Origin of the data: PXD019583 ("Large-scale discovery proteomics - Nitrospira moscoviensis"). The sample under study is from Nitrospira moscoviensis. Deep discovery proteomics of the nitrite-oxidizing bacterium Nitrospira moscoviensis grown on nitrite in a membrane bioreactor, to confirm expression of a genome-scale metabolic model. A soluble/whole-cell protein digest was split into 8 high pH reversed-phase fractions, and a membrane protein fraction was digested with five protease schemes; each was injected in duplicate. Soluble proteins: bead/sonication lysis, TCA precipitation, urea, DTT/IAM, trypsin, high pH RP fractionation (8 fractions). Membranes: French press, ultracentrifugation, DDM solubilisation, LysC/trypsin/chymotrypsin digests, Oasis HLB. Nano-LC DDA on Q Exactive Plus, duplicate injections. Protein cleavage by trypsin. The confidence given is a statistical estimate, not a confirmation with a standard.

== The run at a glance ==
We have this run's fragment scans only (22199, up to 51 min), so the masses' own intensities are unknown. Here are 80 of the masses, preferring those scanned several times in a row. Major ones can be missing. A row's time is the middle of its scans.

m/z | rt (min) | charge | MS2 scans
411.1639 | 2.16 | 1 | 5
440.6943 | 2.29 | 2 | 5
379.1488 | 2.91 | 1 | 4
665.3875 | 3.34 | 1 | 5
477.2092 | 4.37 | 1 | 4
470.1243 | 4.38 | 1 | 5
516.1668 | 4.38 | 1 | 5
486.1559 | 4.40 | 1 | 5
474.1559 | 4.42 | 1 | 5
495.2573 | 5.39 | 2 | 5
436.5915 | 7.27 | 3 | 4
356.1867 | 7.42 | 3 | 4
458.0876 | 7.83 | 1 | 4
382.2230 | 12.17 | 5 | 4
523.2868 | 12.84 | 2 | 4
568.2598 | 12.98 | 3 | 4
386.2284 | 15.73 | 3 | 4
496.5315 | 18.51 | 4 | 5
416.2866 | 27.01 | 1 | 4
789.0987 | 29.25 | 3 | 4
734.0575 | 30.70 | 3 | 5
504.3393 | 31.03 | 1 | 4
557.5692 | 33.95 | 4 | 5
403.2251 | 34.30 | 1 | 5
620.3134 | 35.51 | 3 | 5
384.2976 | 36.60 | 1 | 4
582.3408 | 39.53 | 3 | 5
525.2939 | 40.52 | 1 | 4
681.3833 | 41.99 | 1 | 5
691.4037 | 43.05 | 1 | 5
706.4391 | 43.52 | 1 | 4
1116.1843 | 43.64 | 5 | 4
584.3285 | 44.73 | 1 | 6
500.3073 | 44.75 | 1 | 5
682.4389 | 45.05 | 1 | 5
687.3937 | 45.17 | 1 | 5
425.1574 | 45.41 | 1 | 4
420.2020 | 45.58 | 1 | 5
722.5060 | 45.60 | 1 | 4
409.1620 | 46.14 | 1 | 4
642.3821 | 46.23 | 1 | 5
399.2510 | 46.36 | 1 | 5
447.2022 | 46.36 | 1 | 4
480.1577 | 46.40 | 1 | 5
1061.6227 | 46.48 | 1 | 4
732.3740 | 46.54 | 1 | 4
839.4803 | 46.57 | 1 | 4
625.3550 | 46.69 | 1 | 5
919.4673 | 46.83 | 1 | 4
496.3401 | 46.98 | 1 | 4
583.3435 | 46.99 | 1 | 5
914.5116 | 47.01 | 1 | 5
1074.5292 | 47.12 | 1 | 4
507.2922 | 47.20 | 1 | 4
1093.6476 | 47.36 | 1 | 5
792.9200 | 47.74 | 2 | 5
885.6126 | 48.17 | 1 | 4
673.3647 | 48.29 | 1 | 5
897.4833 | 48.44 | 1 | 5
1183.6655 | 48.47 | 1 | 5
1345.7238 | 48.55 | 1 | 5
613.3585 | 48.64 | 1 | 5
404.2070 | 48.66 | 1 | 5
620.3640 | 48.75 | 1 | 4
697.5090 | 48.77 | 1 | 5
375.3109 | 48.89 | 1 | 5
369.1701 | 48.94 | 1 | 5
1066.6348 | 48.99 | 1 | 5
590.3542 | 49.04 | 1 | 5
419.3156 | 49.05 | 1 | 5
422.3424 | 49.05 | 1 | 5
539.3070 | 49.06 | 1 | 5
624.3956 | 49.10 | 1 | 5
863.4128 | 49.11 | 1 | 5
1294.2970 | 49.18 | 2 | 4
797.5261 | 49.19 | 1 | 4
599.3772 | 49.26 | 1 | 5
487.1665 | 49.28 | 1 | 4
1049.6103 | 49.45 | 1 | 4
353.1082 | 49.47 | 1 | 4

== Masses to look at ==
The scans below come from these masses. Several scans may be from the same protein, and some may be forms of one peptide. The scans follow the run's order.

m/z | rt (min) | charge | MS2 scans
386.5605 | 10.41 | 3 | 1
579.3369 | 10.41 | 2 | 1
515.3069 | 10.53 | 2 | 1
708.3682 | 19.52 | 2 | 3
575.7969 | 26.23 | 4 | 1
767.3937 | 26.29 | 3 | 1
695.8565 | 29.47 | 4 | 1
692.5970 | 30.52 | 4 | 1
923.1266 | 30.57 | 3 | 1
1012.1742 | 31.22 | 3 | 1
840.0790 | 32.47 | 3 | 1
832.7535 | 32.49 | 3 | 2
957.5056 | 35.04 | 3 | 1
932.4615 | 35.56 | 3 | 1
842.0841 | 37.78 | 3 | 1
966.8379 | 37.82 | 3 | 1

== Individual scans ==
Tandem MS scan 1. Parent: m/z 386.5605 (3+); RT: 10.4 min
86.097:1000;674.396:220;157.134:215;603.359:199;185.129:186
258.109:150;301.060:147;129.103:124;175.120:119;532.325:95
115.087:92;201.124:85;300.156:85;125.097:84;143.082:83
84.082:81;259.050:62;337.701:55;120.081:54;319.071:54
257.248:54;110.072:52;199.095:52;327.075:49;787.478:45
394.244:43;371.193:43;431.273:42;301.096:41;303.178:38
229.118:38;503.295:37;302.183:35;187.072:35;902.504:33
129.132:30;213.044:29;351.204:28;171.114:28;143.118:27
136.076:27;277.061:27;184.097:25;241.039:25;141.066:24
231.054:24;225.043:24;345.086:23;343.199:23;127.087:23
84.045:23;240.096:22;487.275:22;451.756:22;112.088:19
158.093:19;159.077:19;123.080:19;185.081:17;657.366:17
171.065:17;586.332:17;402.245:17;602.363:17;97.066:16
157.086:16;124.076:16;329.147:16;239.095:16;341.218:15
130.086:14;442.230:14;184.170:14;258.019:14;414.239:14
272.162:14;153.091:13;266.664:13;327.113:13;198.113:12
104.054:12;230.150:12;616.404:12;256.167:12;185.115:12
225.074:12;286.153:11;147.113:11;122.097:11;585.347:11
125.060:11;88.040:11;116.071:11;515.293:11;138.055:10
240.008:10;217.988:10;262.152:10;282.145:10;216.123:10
Ion assignments: immonium Q-17 = 84.05 | immonium K-17 = 84.08 | immonium L/I = 86.10 | immonium D = 88.04 | immonium R-17 = 112.09 | int. AA-28 = 115.09 | int. AA = 143.08 | a2 = 157.13 | y1-17 = 158.09 | int. AD-28 = 159.08 | y1 = 175.12 | b2 = 185.13 | int. AD = 187.07 | int. DL-28 = 201.12 | int. DL = 229.12 | int. TK = 230.15 | b3 = 256.17 | int. AAD = 258.11 | y4^2+ = 266.66 | y2-17 = 286.15 | int. ADL = 300.16 | y5^2+ = 302.18 | y2 = 303.18 | y6^2+ = 337.70 | a4 = 343.20 | b4 = 371.19 | y7^2+ = 394.24 | y3 = 431.27 | y8^2+ = 451.76 | y9^2+ = 487.28 | y4-17 = 515.29 | y4 = 532.33 | y5-18 = 585.35 | y5-17 = 586.33 | y5 = 603.36 | y6-17 = 657.37 | y6 = 674.40 | y7 = 787.48 | y8 = 902.50
What it could be:
#1 LAADLAATKQR (99%)
Source protein: Putative Outer membrane protein, OmpA/MotB family (NITMOv2_0198, A0A0K2G6R5)

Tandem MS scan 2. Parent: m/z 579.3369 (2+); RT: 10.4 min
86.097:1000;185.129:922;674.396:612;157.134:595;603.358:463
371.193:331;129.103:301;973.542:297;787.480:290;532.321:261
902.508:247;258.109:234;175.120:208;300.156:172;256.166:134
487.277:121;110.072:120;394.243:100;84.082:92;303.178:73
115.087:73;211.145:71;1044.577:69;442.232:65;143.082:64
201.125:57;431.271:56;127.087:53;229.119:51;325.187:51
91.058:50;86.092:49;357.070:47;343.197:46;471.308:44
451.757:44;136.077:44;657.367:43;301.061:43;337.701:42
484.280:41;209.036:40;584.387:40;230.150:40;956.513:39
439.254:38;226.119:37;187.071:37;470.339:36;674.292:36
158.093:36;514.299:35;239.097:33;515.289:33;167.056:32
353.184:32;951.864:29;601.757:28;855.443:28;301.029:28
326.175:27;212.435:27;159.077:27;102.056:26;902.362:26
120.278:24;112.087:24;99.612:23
The same neutral mass as scan 1, in a different charge state and at about the same time. Recurring here: that scan's y5, y6, y6^2+, y7, y7^2+, y8, y8^2+ and y9^2+.
Ion assignments: immonium K-17 = 84.08 | immonium L/I = 86.10 | immonium R-17 = 112.09 | int. AA-28 = 115.09 | int. AA = 143.08 | a2 = 157.13 | y1-17 = 158.09 | int. AD-28 = 159.08 | y1 = 175.12 | b2 = 185.13 | int. AD = 187.07 | int. DL-28 = 201.13 | int. DL = 229.12 | int. TK = 230.15 | b3 = 256.17 | int. AAD = 258.11 | int. ADL = 300.16 | y2 = 303.18 | y6^2+ = 337.70 | a4 = 343.20 | b4-18 = 353.18 | b4 = 371.19 | y7^2+ = 394.24 | y3 = 431.27 | y8^2+ = 451.76 | b5 = 484.28 | y9^2+ = 487.28 | y4-17 = 515.29 | y4 = 532.32 | y5 = 603.36 | y6-17 = 657.37 | y6 = 674.40 | y7 = 787.48 | y8 = 902.51 | y9-17 = 956.51 | y9 = 973.54 | y10 = 1044.58
What it could be:
#1 LAADLAATKQR (99%)
Source protein: Putative Outer membrane protein, OmpA/MotB family (NITMOv2_0198, A0A0K2G6R5)

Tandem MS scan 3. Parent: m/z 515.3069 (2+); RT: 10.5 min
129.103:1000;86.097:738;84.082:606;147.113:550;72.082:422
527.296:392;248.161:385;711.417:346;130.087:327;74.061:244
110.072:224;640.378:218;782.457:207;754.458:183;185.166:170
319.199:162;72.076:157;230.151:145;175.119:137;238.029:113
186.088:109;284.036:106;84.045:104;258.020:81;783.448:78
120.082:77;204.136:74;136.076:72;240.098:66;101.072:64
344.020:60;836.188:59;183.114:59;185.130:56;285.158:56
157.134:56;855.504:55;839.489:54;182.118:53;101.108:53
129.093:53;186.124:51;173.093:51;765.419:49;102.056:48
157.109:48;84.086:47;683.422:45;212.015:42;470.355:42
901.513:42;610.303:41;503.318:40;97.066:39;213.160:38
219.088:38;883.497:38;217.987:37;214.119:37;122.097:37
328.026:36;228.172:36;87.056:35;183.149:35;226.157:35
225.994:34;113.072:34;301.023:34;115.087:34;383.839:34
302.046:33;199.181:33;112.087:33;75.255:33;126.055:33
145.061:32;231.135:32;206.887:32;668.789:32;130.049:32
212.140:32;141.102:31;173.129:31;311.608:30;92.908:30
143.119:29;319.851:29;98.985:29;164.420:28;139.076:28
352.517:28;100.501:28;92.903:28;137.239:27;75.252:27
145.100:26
Ion assignments: immonium T = 74.06 | immonium K-17 = 84.08 | immonium L/I = 86.10 | immonium K = 101.11 | immonium R-17 = 112.09 | y1-18 = 129.10 | y1-17 = 130.09 | y1 = 147.11 | y2-18 = 230.15 | y2-17 = 231.14 | y2 = 248.16 | y3 = 319.20 | y5 = 503.32 | b5 = 527.30 | b6 = 640.38 | a7 = 683.42 | b7 = 711.42 | a8 = 754.46 | b8-17 = 765.42 | b8 = 782.46 | y9-18 = 855.50 | b9 = 883.50
What it could be:
#1 RLAADLAATK (99%)
Source protein: Putative Outer membrane protein, OmpA/MotB family (NITMOv2_0198, A0A0K2G6R5)

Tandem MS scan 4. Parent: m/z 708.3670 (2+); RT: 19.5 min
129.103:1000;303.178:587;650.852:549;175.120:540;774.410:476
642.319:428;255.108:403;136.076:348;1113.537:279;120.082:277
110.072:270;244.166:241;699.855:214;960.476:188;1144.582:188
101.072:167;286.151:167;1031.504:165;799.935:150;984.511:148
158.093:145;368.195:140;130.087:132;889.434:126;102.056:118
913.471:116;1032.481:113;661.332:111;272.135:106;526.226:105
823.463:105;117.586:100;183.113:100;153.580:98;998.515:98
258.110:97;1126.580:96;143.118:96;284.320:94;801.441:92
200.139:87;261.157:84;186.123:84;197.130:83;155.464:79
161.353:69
Ion assignments: immonium Q = 101.07 | immonium E = 102.06 | y1-17 = 158.09 | y1 = 175.12 | b2-17 = 255.11 | int. EQ = 258.11 | b2 = 272.14 | y2-17 = 286.15 | y2 = 303.18 | b3-17 = 368.20 | b6 = 642.32 | y12^2+ = 650.85 | y6 = 661.33 | p-17^2+ = 699.86 | y7 = 774.41 | y8 = 889.43 | b9 = 913.47 | y9 = 960.48 | b10 = 984.51 | y10 = 1031.50 | b11 = 1113.54 | y11-18 = 1126.58 | y11 = 1144.58
What it could be:
#1 DRLAADLSAAEQR (99%)
Source protein: Putative Outer membrane protein, OmpA/MotB family (NITMOv2_0198, A0A0K2G6R5)

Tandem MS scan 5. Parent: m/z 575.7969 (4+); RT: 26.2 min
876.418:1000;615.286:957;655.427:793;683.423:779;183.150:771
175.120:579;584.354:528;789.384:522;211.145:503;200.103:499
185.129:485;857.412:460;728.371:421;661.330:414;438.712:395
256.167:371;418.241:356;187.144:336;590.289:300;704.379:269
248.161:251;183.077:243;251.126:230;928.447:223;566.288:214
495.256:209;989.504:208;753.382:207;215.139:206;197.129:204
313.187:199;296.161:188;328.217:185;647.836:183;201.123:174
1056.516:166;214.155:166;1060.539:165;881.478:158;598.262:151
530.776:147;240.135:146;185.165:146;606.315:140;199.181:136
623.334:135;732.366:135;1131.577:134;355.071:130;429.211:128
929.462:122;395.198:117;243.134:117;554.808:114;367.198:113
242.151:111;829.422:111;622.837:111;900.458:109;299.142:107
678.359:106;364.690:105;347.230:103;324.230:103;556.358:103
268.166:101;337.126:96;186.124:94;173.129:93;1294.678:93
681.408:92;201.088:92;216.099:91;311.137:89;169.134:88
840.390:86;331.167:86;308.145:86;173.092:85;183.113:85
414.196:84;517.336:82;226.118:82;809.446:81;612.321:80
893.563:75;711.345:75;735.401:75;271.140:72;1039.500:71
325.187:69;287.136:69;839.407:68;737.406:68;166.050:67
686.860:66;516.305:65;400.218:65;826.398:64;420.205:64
Ion assignments: int. EA-28 = 173.09 | int. LS-28 = 173.13 | y1 = 175.12 | int. EA-18 = 183.08 | int. LS-18 = 183.11 | int. LA = 185.13 | int. AQ = 200.10 | int. EA = 201.09 | int. LS = 201.12 | int. QL-28 = 214.16 | int. LE-28 = 215.14 | int. NT = 216.10 | int. QL = 242.15 | int. LE = 243.13 | int. LAA = 256.17 | y5-17^2+ = 287.14 | b5-18^2+ = 299.14 | b5^2+ = 308.15 | int. AQL = 313.19 | y6^2+ = 331.17 | b6^2+ = 364.69 | y8^2+ = 395.20 | y3 = 418.24 | b7-18^2+ = 420.21 | b7^2+ = 429.21 | y9^2+ = 438.71 | y10^2+ = 495.26 | y11^2+ = 530.78 | y12^2+ = 566.29 | y5 = 590.29 | b5-17 = 598.26 | b5 = 615.29 | y13^2+ = 622.84 | y13^2+ M+1 = 623.33 | y6 = 661.33 | y14-17^2+ = 678.36 | y14^2+ = 686.86 | b6-17 = 711.35 | b6 = 728.37 | y7 = 732.37 | y8 = 789.38 | a7 = 829.42 | b7-18 = 839.41 | b7-17 = 840.39 | b7 = 857.41 | y9 = 876.42 | a8 = 900.46 | b8 = 928.45 | y10 = 989.50 | b9 = 1056.52 | y11 = 1060.54 | y12 = 1131.58
What it could be:
#1 QRNTDLEAQLAALSGAAGDKDR (99%)
Source protein: Putative Outer membrane protein, OmpA/MotB family (NITMOv2_0198, A0A0K2G6R5)
Apparently also in the isolation window: VLRGTGVPIIADGGIKFSGDVTK, 4+, precursor 575.83. Ions: y2 = 248.16 | y3 = 347.23 | b6 = 584.35 | y6 = 606.32 | b7 = 683.42 | y7 = 753.38 | y8 = 881.48 | b9 = 893.56

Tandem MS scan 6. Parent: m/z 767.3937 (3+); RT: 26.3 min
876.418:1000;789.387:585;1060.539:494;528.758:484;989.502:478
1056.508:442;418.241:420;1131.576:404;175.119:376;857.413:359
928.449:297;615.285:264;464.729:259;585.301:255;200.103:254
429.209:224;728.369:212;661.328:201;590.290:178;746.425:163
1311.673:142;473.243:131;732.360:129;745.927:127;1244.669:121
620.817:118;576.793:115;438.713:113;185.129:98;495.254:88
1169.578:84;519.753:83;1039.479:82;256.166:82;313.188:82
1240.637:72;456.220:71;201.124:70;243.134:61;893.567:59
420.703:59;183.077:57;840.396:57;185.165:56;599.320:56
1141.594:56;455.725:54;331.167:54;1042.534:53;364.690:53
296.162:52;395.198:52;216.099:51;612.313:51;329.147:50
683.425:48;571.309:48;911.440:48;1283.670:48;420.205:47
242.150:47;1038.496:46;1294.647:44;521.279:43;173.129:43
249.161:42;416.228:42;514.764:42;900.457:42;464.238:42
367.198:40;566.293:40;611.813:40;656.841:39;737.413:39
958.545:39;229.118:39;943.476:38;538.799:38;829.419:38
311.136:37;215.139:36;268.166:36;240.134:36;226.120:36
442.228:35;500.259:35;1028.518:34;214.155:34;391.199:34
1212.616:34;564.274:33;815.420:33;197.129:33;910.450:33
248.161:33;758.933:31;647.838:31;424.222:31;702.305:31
Same neutral mass as scan 5, at another charge and at about the same time. Recurring here: that scan's y8^2+, y9, y9^2+, y10, y10^2+, y11, y12 and y12^2+.
Ion assignments: int. LS-28 = 173.13 | y1 = 175.12 | int. LA = 185.13 | int. AQ = 200.10 | int. LS = 201.12 | int. QL-28 = 214.16 | int. LE-28 = 215.14 | int. NT = 216.10 | int. DL = 229.12 | int. QL = 242.15 | int. LE = 243.13 | int. LAA = 256.17 | int. EAQ-18 = 311.14 | int. AQL = 313.19 | int. EAQ = 329.15 | y6^2+ = 331.17 | b6^2+ = 364.69 | y8^2+ = 395.20 | y3 = 418.24 | b7-18^2+ = 420.21 | b7^2+ = 429.21 | y9^2+ = 438.71 | int. LEAQ = 442.23 | b8-18^2+ = 455.73 | b8-17^2+ = 456.22 | b8^2+ = 464.73 | y10^2+ = 495.25 | b4 = 500.26 | b9-18^2+ = 519.75 | b9^2+ = 528.76 | y12^2+ = 566.29 | b10-17^2+ = 576.79 | b10^2+ = 585.30 | y5 = 590.29 | b11-18^2+ = 611.81 | b11-17^2+ = 612.31 | b5 = 615.29 | b11^2+ = 620.82 | y6 = 661.33 | b6 = 728.37 | y7 = 732.36 | y8 = 789.39 | a7 = 829.42 | b7-17 = 840.40 | b7 = 857.41 | y9 = 876.42 | a8 = 900.46 | b8 = 928.45 | y10 = 989.50 | a9 = 1028.52 | b9-18 = 1038.50 | b9-17 = 1039.48 | y11-18 = 1042.53 | b9 = 1056.51 | y11 = 1060.54 | y12 = 1131.58 | b11 = 1240.64 | y13 = 1244.67 | a12 = 1283.67 | b12-17 = 1294.65 | b12 = 1311.67
What it could be:
#1 QRNTDLEAQLAALSGAAGDKDR (99%)
Source protein: Putative Outer membrane protein, OmpA/MotB family (NITMOv2_0198, A0A0K2G6R5)

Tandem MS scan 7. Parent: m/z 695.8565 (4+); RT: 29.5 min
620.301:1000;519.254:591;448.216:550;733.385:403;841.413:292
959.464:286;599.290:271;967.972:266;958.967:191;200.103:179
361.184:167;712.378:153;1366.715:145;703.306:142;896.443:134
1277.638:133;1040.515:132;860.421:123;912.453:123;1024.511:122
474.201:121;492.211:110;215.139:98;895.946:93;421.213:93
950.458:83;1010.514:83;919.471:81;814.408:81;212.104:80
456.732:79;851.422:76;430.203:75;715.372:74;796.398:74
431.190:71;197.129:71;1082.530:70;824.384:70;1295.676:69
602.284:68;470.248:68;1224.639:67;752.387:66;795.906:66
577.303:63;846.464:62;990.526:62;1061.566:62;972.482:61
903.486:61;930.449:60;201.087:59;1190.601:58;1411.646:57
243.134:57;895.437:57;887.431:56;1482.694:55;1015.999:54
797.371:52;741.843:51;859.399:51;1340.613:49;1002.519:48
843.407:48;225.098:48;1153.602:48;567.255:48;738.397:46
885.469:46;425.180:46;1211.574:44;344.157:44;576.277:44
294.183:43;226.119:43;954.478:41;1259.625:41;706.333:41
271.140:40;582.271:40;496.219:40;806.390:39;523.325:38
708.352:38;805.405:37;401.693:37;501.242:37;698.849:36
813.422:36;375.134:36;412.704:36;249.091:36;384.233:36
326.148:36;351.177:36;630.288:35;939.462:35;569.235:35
Ion assignments: int. LT-18 = 197.13 | int. AQ = 200.10 | int. AE = 201.09 | int. LT = 215.14 | int. HS = 225.10 | int. EL = 243.13 | y3-17 = 344.16 | int. AAAH = 351.18 | y3 = 361.18 | b7-17^2+ = 412.70 | b7^2+ = 421.21 | int. AHSE = 425.18 | y4-18 = 430.20 | y4-17 = 431.19 | y4 = 448.22 | b8^2+ = 456.73 | b4 = 470.25 | y5-18 = 501.24 | y5 = 519.25 | b10^2+ = 577.30 | b5-17 = 582.27 | b5 = 599.29 | y6 = 620.30 | y14-18^2+ = 698.85 | b6 = 712.38 | y7-18 = 715.37 | y7 = 733.39 | b14^2+ = 752.39 | b15^2+ = 795.91 | y17-18^2+ = 805.41 | a7 = 813.42 | y17^2+ = 814.41 | b7-17 = 824.38 | b7 = 841.41 | y8 = 846.46 | b16-18^2+ = 851.42 | b16^2+ = 860.42 | b17-17^2+ = 887.43 | b8-17 = 895.44 | b17^2+ = 895.95 | b17^2+ M+1 = 896.44 | y9 = 903.49 | b8 = 912.45 | b18-18^2+ = 930.45 | b18^2+ = 939.46 | b19-18^2+ = 958.97 | b19-17^2+ = 959.46 | b19^2+ = 967.97 | y10 = 990.53 | b20-17^2+ = 1016.00 | b20^2+ = 1024.51 | b9 = 1040.52 | y11 = 1061.57 | b10 = 1153.60 | y12 = 1190.60 | b11 = 1224.64 | y13-18 = 1259.63 | y13 = 1277.64 | b12 = 1295.68 | b13 = 1366.72
What it could be:
#1 QRNAELEAQLAAAHSEASGLLTASGER (95%)
Source protein: Putative Outer membrane protein, OmpA/MotB family (NITMOv2_0198, A0A0K2G6R5)

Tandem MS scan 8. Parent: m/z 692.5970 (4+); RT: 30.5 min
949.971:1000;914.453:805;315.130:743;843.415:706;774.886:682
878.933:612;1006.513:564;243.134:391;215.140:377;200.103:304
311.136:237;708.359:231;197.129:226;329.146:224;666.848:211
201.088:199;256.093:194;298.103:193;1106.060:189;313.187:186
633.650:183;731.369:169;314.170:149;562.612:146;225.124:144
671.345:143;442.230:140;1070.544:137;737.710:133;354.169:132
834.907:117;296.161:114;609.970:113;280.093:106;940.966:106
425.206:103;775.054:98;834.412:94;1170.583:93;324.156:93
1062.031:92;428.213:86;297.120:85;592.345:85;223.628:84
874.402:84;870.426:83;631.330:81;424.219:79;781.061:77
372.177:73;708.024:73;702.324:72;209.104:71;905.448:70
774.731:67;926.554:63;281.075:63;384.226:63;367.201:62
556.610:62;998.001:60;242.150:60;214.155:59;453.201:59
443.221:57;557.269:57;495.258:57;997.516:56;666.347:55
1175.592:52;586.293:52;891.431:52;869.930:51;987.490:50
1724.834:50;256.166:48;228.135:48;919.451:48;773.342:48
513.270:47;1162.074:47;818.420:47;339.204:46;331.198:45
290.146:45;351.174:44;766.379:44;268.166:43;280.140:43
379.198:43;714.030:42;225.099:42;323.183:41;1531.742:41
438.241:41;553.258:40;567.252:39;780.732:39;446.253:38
Ion assignments: int. LT-18 = 197.13 | int. AQ = 200.10 | int. AE = 201.09 | int. AH = 209.10 | int. QL-28 = 214.16 | int. LT = 215.14 | y3^2+ = 223.63 | int. HS = 225.10 | int. EL-18 = 225.12 | int. QL = 242.15 | int. EL = 243.13 | int. LAA = 256.17 | int. AAH = 280.14 | y2 = 290.15 | int. AEL-18 = 296.16 | b3-18 = 297.12 | b3-17 = 298.10 | int. EAQ-18 = 311.14 | int. AQL = 313.19 | int. AEL = 314.17 | b3 = 315.13 | int. EAQ = 329.15 | y6-18^2+ = 351.17 | int. ELE-18 = 354.17 | int. ELE = 372.18 | int. AQLA = 384.23 | b4 = 428.21 | int. LEAQ = 442.23 | y16^3+ = 562.61 | y17^3+ = 586.29 | y18^3+ = 609.97 | y12^2+ = 631.33 | y19^3+ = 633.65 | y13^2+ = 666.85 | y20^3+ = 671.35 | y6-17 = 702.32 | y21^3+ = 714.03 | y14^2+ = 731.37 | y22^3+ = 737.71 | y15-17^2+ = 766.38 | y15^2+ = 774.89 | y24^3+ = 818.42 | y16-18^2+ = 834.41 | y16-17^2+ = 834.91 | y16^2+ = 843.42 | y17-18^2+ = 869.93 | y17-17^2+ = 870.43 | y8-17 = 874.40 | y17^2+ = 878.93 | y8 = 891.43 | y18-18^2+ = 905.45 | y18^2+ = 914.45 | y19-18^2+ = 940.97 | y19^2+ = 949.97 | y9-17 = 987.49 | y20-18^2+ = 997.52 | y20-17^2+ = 998.00 | y20^2+ = 1006.51 | y21-17^2+ = 1062.03 | y21^2+ = 1070.54 | y22^2+ = 1106.06 | y23-17^2+ = 1162.07 | y23^2+ = 1170.58 | y15-17 = 1531.74
What it could be:
#1 NAELEAQLAAAHSEASGLLTASGERDR (99%)
Source protein: Putative Outer membrane protein, OmpA/MotB family (NITMOv2_0198, A0A0K2G6R5)

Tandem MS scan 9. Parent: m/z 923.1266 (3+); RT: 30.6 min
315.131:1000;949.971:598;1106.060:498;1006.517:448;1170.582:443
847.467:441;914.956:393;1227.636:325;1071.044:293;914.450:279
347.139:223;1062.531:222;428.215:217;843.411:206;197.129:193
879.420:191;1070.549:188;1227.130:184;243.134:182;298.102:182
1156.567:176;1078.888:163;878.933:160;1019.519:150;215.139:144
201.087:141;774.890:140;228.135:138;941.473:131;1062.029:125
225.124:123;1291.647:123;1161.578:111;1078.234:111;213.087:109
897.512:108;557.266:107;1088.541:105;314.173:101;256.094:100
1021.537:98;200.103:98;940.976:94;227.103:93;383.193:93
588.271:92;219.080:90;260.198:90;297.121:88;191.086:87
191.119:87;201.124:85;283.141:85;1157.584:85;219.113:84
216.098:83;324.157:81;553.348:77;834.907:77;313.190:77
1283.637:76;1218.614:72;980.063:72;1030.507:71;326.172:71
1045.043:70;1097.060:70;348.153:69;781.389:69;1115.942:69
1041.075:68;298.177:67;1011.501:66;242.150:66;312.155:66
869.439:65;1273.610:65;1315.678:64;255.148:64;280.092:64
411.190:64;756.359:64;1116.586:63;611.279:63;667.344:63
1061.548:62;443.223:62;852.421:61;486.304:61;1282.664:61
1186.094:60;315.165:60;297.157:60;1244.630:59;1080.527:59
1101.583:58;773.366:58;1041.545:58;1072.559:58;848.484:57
Same neutral mass as scan 8, at another charge and at about the same time. Recurring here: scan 8's y16^2+, y17^2+, y18^2+, y19^2+, y20^2+, y21^2+, y22^2+ and y23^2+.
Ion assignments: int. LT-18 = 197.13 | int. AQ = 200.10 | int. AE = 201.09 | int. LT = 215.14 | int. ASG = 216.10 | int. EL-18 = 225.12 | int. QL = 242.15 | int. EL = 243.13 | b3-18 = 297.12 | b3-17 = 298.10 | int. AQL = 313.19 | int. AEL = 314.17 | b3 = 315.13 | b4-17 = 411.19 | b4 = 428.22 | b5 = 557.27 | b6-17 = 611.28 | b7 = 756.36 | y7-17 = 773.37 | y15^2+ = 774.89 | y16-17^2+ = 834.91 | y16^2+ = 843.41 | b8-17 = 852.42 | b8 = 869.44 | y17^2+ = 878.93 | y18^2+ = 914.45 | y18^2+ M+1 = 914.96 | y19-18^2+ = 940.98 | y19-17^2+ = 941.47 | y19^2+ = 949.97 | y20^2+ = 1006.52 | b10 = 1011.50 | y21-18^2+ = 1061.55 | y21-17^2+ = 1062.03 | y21-17^2+ M+1 = 1062.53 | y21^2+ = 1070.55 | y21^2+ M+1 = 1071.04 | b23-17^2+ = 1088.54 | b23^2+ = 1097.06 | y22^2+ = 1106.06 | y11-17 = 1157.58 | b24^2+ = 1161.58 | y23^2+ = 1170.58 | y24-17^2+ = 1218.61 | y24^2+ = 1227.13 | y24^2+ M+1 = 1227.64 | y12-17 = 1244.63 | y25-18^2+ = 1282.66 | y25^2+ = 1291.65 | y13-17 = 1315.68
What it could be:
#1 NAELEAQLAAAHSEASGLLTASGERDR (99%)
Source protein: Putative Outer membrane protein, OmpA/MotB family (NITMOv2_0198, A0A0K2G6R5)

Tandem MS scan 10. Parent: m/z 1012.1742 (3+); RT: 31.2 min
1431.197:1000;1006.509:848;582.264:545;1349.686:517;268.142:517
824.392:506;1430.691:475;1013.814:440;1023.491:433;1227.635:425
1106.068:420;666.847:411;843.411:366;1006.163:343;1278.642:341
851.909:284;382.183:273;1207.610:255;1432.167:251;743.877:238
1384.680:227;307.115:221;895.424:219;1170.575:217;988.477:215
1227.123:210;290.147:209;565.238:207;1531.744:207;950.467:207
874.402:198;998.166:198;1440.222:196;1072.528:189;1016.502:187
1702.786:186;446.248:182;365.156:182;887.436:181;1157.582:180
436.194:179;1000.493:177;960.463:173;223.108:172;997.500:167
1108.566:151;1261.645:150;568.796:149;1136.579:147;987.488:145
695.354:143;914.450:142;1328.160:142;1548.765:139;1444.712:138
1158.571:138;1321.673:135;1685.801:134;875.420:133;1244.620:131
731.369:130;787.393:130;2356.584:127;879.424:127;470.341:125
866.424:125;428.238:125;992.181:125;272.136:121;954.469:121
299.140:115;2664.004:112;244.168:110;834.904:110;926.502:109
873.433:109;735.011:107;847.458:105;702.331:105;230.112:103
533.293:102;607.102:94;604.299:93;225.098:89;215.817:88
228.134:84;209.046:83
Against scan 8, this peptide measures about 267.14 Da heavier. Shared peaks include scan 8's y2, y13^2+, y14^2+, y16^2+, y18^2+, y20^2+, y22^2+ and y23^2+. Moved by the same mass: scan 8's b3 to 582.26 (b5 here), b4 to 695.35 (b6 here).
Ion assignments: int. HS = 225.10 | b2 = 268.14 | y2-18 = 272.14 | y2 = 290.15 | b3-17 = 365.16 | b3 = 382.18 | y3-18 = 428.24 | b4-17 = 436.19 | y3 = 446.25 | b5-17 = 565.24 | b10^2+ = 568.80 | b5 = 582.26 | b11^2+ = 604.30 | y13^2+ = 666.85 | b6 = 695.35 | y14^2+ = 731.37 | b14^2+ = 743.88 | b15^2+ = 787.39 | b7 = 824.39 | y16-17^2+ = 834.90 | y16^2+ = 843.41 | b16^2+ = 851.91 | y8-18 = 873.43 | y8-17 = 874.40 | b17^2+ = 887.44 | b8 = 895.42 | y18^2+ = 914.45 | b19-18^2+ = 950.47 | y9-17 = 987.49 | y20-18^2+ = 997.50 | p-18^3+ = 1006.16 | y20^2+ = 1006.51 | b9 = 1023.49 | b21^2+ = 1072.53 | y22^2+ = 1106.07 | b10 = 1136.58 | y11-17 = 1157.58 | b23^2+ = 1158.57 | y23^2+ = 1170.58 | b11 = 1207.61 | y24^2+ = 1227.12 | y24^2+ M+1 = 1227.64 | y12-17 = 1244.62 | y12 = 1261.65 | b12 = 1278.64 | b13 = 1349.69 | b28^2+ = 1430.69 | b28^2+ M+1 = 1431.20 | y14-17 = 1444.71 | y15-17 = 1531.74 | y15 = 1548.77 | y16 = 1685.80 | b16 = 1702.79
What it could be:
#1 (-17.03)-QRNAELEAQLAAAHSEASGLLTASGERDR (99%)
Source protein: Putative Outer membrane protein, OmpA/MotB family (NITMOv2_0198, A0A0K2G6R5)

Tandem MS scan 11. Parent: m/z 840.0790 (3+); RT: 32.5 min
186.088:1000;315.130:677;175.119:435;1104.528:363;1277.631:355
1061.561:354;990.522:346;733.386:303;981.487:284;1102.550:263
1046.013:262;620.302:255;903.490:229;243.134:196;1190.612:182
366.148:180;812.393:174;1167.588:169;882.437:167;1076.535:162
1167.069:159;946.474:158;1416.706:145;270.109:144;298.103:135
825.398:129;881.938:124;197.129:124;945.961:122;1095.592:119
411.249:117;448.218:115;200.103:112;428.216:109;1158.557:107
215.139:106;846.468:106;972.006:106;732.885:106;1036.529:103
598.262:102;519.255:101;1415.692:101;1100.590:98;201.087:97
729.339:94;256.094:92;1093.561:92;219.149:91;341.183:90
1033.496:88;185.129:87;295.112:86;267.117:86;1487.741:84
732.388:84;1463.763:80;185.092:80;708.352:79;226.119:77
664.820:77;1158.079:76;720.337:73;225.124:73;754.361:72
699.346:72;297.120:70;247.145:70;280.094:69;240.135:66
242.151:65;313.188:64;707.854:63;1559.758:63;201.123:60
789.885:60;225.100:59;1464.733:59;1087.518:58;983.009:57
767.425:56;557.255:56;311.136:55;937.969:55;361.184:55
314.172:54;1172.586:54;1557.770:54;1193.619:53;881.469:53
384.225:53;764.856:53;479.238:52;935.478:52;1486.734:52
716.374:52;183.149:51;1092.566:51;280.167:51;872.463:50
Ion assignments: no assignments
What it could be: unassigned

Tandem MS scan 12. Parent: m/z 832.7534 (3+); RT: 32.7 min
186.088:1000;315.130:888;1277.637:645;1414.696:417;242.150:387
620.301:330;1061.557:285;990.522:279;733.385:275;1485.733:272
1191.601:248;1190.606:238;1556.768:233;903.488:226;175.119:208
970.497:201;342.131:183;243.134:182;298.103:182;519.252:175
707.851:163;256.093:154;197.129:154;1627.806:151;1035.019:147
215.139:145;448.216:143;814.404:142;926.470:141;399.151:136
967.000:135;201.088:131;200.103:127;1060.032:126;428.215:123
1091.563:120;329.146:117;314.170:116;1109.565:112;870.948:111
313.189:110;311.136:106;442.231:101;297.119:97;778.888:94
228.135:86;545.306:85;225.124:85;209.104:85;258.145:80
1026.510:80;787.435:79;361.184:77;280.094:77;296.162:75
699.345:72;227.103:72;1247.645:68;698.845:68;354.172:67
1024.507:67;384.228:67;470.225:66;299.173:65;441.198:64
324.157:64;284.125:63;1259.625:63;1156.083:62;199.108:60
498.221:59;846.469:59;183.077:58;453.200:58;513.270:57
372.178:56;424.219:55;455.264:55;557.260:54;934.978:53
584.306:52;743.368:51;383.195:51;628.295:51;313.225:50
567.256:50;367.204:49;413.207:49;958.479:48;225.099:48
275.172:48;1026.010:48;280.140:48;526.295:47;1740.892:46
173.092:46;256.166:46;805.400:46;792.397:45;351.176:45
Relative to scan 9, this peptide measures about 271.12 Da lighter. Shared peaks include that scan's b3, b4 and b5. Moved by the same mass, divided by the ion's charge: that scan's y16^2+ to 707.85 (y14^2+ here), y17^2+ to 743.37 (y15^2+ here), y18^2+ to 778.89 (y16^2+ here), y19^2+ to 814.40 (y17^2+ here), y20^2+ to 870.95 (y18^2+ here).
Ion assignments: int. TA = 173.09 | y1 = 175.12 | int. AE-18 = 183.08 | b2 = 186.09 | int. LT-18 = 197.13 | int. AQ = 200.10 | int. AE = 201.09 | int. AH = 209.10 | int. LT = 215.14 | int. HS = 225.10 | int. EL-18 = 225.12 | int. QL = 242.15 | int. EL = 243.13 | int. LAA = 256.17 | int. SGL = 258.15 | int. AAH = 280.14 | int. AEL-18 = 296.16 | b3-18 = 297.12 | b3-17 = 298.10 | int. EAQ-18 = 311.14 | int. AQL = 313.19 | int. AEL = 314.17 | b3 = 315.13 | int. EAQ = 329.15 | int. AAAH = 351.18 | y3 = 361.18 | int. ELE = 372.18 | b4 = 428.22 | int. LEAQ = 442.23 | y4 = 448.22 | y5 = 519.25 | b5 = 557.26 | y6 = 620.30 | b6 = 628.30 | y14-18^2+ = 698.85 | y14-17^2+ = 699.35 | y14^2+ = 707.85 | y7 = 733.39 | y15^2+ = 743.37 | y16^2+ = 778.89 | y17-18^2+ = 805.40 | y17^2+ = 814.40 | y8 = 846.47 | y18^2+ = 870.95 | y9 = 903.49 | y19-17^2+ = 926.47 | y19^2+ = 934.98 | y20^2+ = 970.50 | y10 = 990.52 | y21-18^2+ = 1026.01 | y21-17^2+ = 1026.51 | y21^2+ = 1035.02 | y11 = 1061.56 | y22^2+ = 1091.56 | y23^2+ = 1156.08 | y12 = 1190.61 | y24^2+ = 1191.60 | y13-18 = 1259.63 | y13 = 1277.64 | y14 = 1414.70 | y15 = 1485.73 | y16 = 1556.77 | y17 = 1627.81 | y18 = 1740.89
What it could be:
#1 NAELEAQLAAAHSEASGLLTASGER (99%)
Source protein: Putative Outer membrane protein, OmpA/MotB family (NITMOv2_0198, A0A0K2G6R5)

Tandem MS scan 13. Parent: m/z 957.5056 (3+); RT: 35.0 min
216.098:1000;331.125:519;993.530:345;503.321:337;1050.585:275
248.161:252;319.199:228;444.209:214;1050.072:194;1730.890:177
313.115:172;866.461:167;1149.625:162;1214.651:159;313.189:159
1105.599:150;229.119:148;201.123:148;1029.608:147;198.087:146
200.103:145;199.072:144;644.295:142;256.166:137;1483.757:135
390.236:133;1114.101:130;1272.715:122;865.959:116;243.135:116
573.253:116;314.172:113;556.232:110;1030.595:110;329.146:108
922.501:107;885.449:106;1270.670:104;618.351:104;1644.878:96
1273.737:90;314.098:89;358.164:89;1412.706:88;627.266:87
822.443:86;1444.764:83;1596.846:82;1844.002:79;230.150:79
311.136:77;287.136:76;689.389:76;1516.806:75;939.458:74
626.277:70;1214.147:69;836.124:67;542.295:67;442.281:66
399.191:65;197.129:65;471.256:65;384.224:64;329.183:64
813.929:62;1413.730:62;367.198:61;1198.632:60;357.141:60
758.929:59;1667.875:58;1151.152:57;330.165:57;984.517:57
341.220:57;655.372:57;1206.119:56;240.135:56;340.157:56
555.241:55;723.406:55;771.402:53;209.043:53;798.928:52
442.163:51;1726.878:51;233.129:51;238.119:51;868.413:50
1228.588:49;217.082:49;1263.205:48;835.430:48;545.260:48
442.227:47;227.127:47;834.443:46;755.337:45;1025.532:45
Compared with scan 3, this peptide measures about 1840.90 Da heavier. Shared peaks include scan 3's y2, y3 and y5.
Ion assignments: b2-18 = 198.09 | b2-17 = 199.07 | int. AQ = 200.10 | int. LS = 201.12 | b2 = 216.10 | int. TD = 217.08 | int. DL = 229.12 | y2-18 = 230.15 | int. LE = 243.14 | y2 = 248.16 | int. LAA = 256.17 | int. SGAA = 287.14 | int. EAQ-18 = 311.14 | b3-18 = 313.12 | int. AQL = 313.19 | b3-17 = 314.10 | int. LEA = 314.17 | y3 = 319.20 | int. EAQ = 329.15 | int. ALSG = 329.18 | int. TDL = 330.17 | b3 = 331.13 | int. DLE = 358.16 | int. AQLA = 384.22 | y4 = 390.24 | b4 = 444.21 | y5 = 503.32 | a5 = 545.26 | b5-18 = 555.24 | b5-17 = 556.23 | b5 = 573.25 | y6 = 618.35 | b6-18 = 626.28 | b6-17 = 627.27 | b6 = 644.30 | y7 = 689.39 | y17-17^2+ = 813.93 | y17^2+ = 822.44 | y18^2+ = 865.96 | y18^2+ M+1 = 866.46 | b8-17 = 868.41 | b8 = 885.45 | y19^2+ = 922.50 | b9-17 = 939.46 | y21-18^2+ = 984.52 | y21^2+ = 993.53 | y10 = 1029.61 | y22^2+ = 1050.07 | y23-17^2+ = 1105.60 | y23^2+ = 1114.10 | y24^2+ = 1149.63 | y25^2+ = 1214.15 | y25^2+ M+1 = 1214.65 | y26^2+ = 1270.67 | y12 = 1272.72 | y14 = 1444.76 | b16 = 1483.76 | b18 = 1726.88 | y18 = 1730.89 | y19 = 1844.00
What it could be:
#1 NTDLEAQLAALSGAAGDKDRLAADLAATK (99%)
Source protein: Putative Outer membrane protein, OmpA/MotB family (NITMOv2_0198, A0A0K2G6R5)

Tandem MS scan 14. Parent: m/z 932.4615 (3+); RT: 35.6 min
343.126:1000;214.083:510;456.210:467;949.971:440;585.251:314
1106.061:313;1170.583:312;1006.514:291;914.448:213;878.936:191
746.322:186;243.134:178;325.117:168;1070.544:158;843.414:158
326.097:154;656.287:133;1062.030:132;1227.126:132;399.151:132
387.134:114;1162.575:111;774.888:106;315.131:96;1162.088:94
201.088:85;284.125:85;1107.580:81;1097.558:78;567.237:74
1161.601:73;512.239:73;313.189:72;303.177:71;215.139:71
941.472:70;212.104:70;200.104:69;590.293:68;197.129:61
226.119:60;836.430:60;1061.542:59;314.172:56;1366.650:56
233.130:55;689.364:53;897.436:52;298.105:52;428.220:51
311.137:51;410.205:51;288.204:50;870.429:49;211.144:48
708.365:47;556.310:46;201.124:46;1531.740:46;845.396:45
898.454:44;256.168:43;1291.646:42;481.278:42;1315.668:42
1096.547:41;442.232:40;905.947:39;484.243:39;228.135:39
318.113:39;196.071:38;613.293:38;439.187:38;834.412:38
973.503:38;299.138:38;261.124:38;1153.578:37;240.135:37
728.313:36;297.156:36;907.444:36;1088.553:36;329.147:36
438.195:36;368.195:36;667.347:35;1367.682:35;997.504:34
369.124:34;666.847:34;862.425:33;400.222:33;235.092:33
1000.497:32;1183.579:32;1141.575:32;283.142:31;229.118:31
Ion assignments: b2-18 = 196.07 | int. LT-18 = 197.13 | int. AQ = 200.10 | int. AE = 201.09 | b2 = 214.08 | int. LT = 215.14 | int. EL = 243.13 | int. LAA = 256.17 | int. EAQ-18 = 311.14 | int. AQL = 313.19 | int. AEL = 314.17 | a3 = 315.13 | b3-18 = 325.12 | b3-17 = 326.10 | int. EAQ = 329.15 | b3 = 343.13 | b4-18 = 438.20 | b4-17 = 439.19 | int. LEAQ = 442.23 | b4 = 456.21 | b5-18 = 567.24 | b5 = 585.25 | b6 = 656.29 | y13^2+ = 666.85 | y13^2+ M+1 = 667.35 | y15^2+ = 774.89 | y16-18^2+ = 834.41 | y16^2+ = 843.41 | y17-17^2+ = 870.43 | y17^2+ = 878.94 | b8 = 897.44 | y18-17^2+ = 905.95 | y18^2+ = 914.45 | y19^2+ = 949.97 | y20-18^2+ = 997.50 | y20^2+ = 1006.51 | y21-18^2+ = 1061.54 | y21-17^2+ = 1062.03 | y21^2+ = 1070.54 | y22-17^2+ = 1097.56 | y22^2+ = 1106.06 | y23^2+ = 1170.58 | y24^2+ = 1227.13 | y25^2+ = 1291.65 | y13-17 = 1315.67 | y15-17 = 1531.74
What it could be:
#1 (+27.99)-NAELEAQLAAAHSEASGLLTASGERDR (40%)
Source protein: Putative Outer membrane protein, OmpA/MotB family (NITMOv2_0198, A0A0K2G6R5), if the peptide is right

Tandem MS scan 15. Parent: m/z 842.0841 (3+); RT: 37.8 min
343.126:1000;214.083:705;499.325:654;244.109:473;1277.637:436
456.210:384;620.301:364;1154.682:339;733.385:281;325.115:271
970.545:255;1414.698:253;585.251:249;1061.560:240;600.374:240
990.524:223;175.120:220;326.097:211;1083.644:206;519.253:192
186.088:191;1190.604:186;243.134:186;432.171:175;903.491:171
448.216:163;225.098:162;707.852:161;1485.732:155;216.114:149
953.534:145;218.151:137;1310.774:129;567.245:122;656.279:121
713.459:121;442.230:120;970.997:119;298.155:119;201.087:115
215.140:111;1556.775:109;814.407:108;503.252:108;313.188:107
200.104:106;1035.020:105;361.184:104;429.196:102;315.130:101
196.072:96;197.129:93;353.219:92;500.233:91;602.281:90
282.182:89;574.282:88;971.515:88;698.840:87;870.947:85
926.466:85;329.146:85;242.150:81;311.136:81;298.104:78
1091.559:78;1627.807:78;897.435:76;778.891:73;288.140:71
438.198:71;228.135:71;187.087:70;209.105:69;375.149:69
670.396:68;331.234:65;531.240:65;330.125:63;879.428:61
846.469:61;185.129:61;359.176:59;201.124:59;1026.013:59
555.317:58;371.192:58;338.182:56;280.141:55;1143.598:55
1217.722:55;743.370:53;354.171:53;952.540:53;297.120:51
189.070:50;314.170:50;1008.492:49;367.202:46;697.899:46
Against scan 12, this peptide measures about 27.99 Da heavier. The peaks in common include that scan's y15^2+, y16, y16^2+, y17, y17^2+, y18^2+, y21^2+ and y22^2+. Moved by the same mass: scan 12's b2 to 214.08, b3 to 343.13, b4 to 456.21, b5 to 585.25.
Ion assignments: y1 = 175.12 | int. LA = 185.13 | a2 = 186.09 | b2-18 = 196.07 | int. LT-18 = 197.13 | int. AQ = 200.10 | int. AE = 201.09 | int. AH = 209.11 | b2 = 214.08 | int. LT = 215.14 | int. HS = 225.10 | int. QL = 242.15 | int. EL = 243.13 | int. AAH = 280.14 | int. EAQ-18 = 311.14 | int. AQL = 313.19 | int. AEL = 314.17 | a3 = 315.13 | b3-18 = 325.12 | b3-17 = 326.10 | int. EAQ = 329.15 | b3 = 343.13 | y3 = 361.18 | int. SEAS = 375.15 | b4-18 = 438.20 | int. LEAQ = 442.23 | y4 = 448.22 | b4 = 456.21 | y5 = 519.25 | b5-18 = 567.25 | b5 = 585.25 | y6 = 620.30 | y14-18^2+ = 698.84 | y14^2+ = 707.85 | y7 = 733.39 | y15^2+ = 743.37 | y16^2+ = 778.89 | y17^2+ = 814.41 | y8 = 846.47 | y18^2+ = 870.95 | b8-18 = 879.43 | b8 = 897.44 | y9 = 903.49 | y19-17^2+ = 926.47 | y10 = 990.52 | y21-18^2+ = 1026.01 | y21^2+ = 1035.02 | y11 = 1061.56 | y22^2+ = 1091.56 | y12 = 1190.60 | y13 = 1277.64 | y14 = 1414.70 | y15 = 1485.73 | y16 = 1556.78 | y17 = 1627.81
What it could be:
#1 (+27.99)-NAELEAQLAAAHSEASGLLTASGER (85%)
Source protein: Putative Outer membrane protein, OmpA/MotB family (NITMOv2_0198, A0A0K2G6R5)

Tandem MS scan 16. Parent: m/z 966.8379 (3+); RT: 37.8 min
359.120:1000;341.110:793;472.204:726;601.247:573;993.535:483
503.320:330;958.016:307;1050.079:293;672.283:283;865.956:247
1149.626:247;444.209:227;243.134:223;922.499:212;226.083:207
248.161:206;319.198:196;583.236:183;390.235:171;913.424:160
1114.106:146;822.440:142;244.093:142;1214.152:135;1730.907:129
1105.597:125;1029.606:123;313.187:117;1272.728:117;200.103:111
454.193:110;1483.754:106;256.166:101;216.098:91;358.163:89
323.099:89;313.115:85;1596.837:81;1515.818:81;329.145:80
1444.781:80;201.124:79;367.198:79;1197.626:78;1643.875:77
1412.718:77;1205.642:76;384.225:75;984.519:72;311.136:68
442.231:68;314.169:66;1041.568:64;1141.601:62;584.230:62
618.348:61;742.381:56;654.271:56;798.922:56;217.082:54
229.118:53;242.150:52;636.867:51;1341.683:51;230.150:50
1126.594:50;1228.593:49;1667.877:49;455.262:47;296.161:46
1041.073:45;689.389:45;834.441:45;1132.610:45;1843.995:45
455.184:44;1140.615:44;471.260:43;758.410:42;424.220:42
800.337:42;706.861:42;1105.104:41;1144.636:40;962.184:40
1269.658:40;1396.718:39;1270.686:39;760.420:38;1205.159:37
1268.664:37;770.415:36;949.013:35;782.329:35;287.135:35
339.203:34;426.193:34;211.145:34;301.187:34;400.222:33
Compared with scan 13, this peptide measures about 28.00 Da heavier. Recurring here: that scan's y19, y19^2+, y21^2+, y22^2+, y23^2+, y24^2+, y25^2+ and y26^2+. Moved by the same mass: scan 13's b2 to 244.09, b3 to 359.12, b4 to 472.20, b5 to 601.25, b6 to 672.28.
Ion assignments: int. AQ = 200.10 | int. LS = 201.12 | a2 = 216.10 | int. TD = 217.08 | b2-18 = 226.08 | int. DL = 229.12 | y2-18 = 230.15 | int. QL = 242.15 | int. LE = 243.13 | b2 = 244.09 | y2 = 248.16 | int. LAA = 256.17 | int. SGAA = 287.14 | int. LEA-18 = 296.16 | y3-18 = 301.19 | int. EAQ-18 = 311.14 | int. AQL = 313.19 | int. LEA = 314.17 | y3 = 319.20 | int. EAQ = 329.15 | b3-18 = 341.11 | int. DLE = 358.16 | b3 = 359.12 | int. AQLA = 384.23 | y4 = 390.24 | int. LEAQ = 442.23 | a4 = 444.21 | b4-18 = 454.19 | b4 = 472.20 | y5 = 503.32 | b5-18 = 583.24 | b5 = 601.25 | y6 = 618.35 | y12^2+ = 636.87 | b6-18 = 654.27 | b6 = 672.28 | y7 = 689.39 | y15^2+ = 758.41 | y8 = 760.42 | b7-18 = 782.33 | b7 = 800.34 | y17^2+ = 822.44 | y18^2+ = 865.96 | b8 = 913.42 | y19^2+ = 922.50 | y20-18^2+ = 949.01 | y20^2+ = 958.02 | y21^2+ = 993.54 | y10 = 1029.61 | y22-18^2+ = 1041.07 | y22-17^2+ = 1041.57 | y22^2+ = 1050.08 | y23-18^2+ = 1105.10 | y23-17^2+ = 1105.60 | y23^2+ = 1114.11 | y24-18^2+ = 1140.62 | y11 = 1144.64 | y24^2+ = 1149.63 | y25-17^2+ = 1205.64 | y25^2+ = 1214.15 | y26^2+ = 1270.69 | y12 = 1272.73 | y14 = 1444.78 | y15 = 1515.82 | y17 = 1643.88 | y18 = 1730.91 | y19 = 1844.00
What it could be:
#1 (+27.99)-NTDLEAQLAALSGAAGDKDRLAADLAATK (90%)
Source protein: Putative Outer membrane protein, OmpA/MotB family (NITMOv2_0198, A0A0K2G6R5)

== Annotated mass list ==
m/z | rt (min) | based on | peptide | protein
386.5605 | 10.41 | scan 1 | LAADLAATKQR | Putative Outer membrane protein, OmpA/MotB family (A0A0K2G6R5)
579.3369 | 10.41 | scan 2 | LAADLAATKQR | Putative Outer membrane protein, OmpA/MotB family (A0A0K2G6R5)
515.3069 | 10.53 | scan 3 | RLAADLAATK | Putative Outer membrane protein, OmpA/MotB family (A0A0K2G6R5)
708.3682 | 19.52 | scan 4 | DRLAADLSAAEQR | Putative Outer membrane protein, OmpA/MotB family (A0A0K2G6R5)
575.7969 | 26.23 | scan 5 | QRNTDLEAQLAALSGAAGDKDR | Putative Outer membrane protein, OmpA/MotB family (A0A0K2G6R5)
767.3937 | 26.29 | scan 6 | QRNTDLEAQLAALSGAAGDKDR | Putative Outer membrane protein, OmpA/MotB family (A0A0K2G6R5)
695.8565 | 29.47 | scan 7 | QRNAELEAQLAAAHSEASGLLTASGER | Putative Outer membrane protein, OmpA/MotB family (A0A0K2G6R5)
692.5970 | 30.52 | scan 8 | NAELEAQLAAAHSEASGLLTASGERDR | Putative Outer membrane protein, OmpA/MotB family (A0A0K2G6R5)
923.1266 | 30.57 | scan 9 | NAELEAQLAAAHSEASGLLTASGERDR | Putative Outer membrane protein, OmpA/MotB family (A0A0K2G6R5)
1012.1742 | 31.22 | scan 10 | (-17.03)-QRNAELEAQLAAAHSEASGLLTASGERDR | Putative Outer membrane protein, OmpA/MotB family (A0A0K2G6R5)
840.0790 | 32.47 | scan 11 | unassigned | -
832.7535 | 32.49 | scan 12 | NAELEAQLAAAHSEASGLLTASGER | Putative Outer membrane protein, OmpA/MotB family (A0A0K2G6R5)
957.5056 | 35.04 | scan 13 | NTDLEAQLAALSGAAGDKDRLAADLAATK | Putative Outer membrane protein, OmpA/MotB family (A0A0K2G6R5)
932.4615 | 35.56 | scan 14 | (+27.99)-NAELEAQLAAAHSEASGLLTASGERDR (only a guess) | Putative Outer membrane protein, OmpA/MotB family (A0A0K2G6R5), if the peptide is right
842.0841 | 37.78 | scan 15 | (+27.99)-NAELEAQLAAAHSEASGLLTASGER | Putative Outer membrane protein, OmpA/MotB family (A0A0K2G6R5)
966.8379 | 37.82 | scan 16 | (+27.99)-NTDLEAQLAALSGAAGDKDRLAADLAATK | Putative Outer membrane protein, OmpA/MotB family (A0A0K2G6R5)

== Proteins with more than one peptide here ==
- Scans 1, 2, 3, 4, 5, 6, 7, 8, 9, 10, 12, 13, 15 and 16: 9 peptides of Putative Outer membrane protein, OmpA/MotB family (NITMOv2_0198, A0A0K2G6R5). These scans cover residues 139-209 of its 415 residues. Scan 14 may belong here too.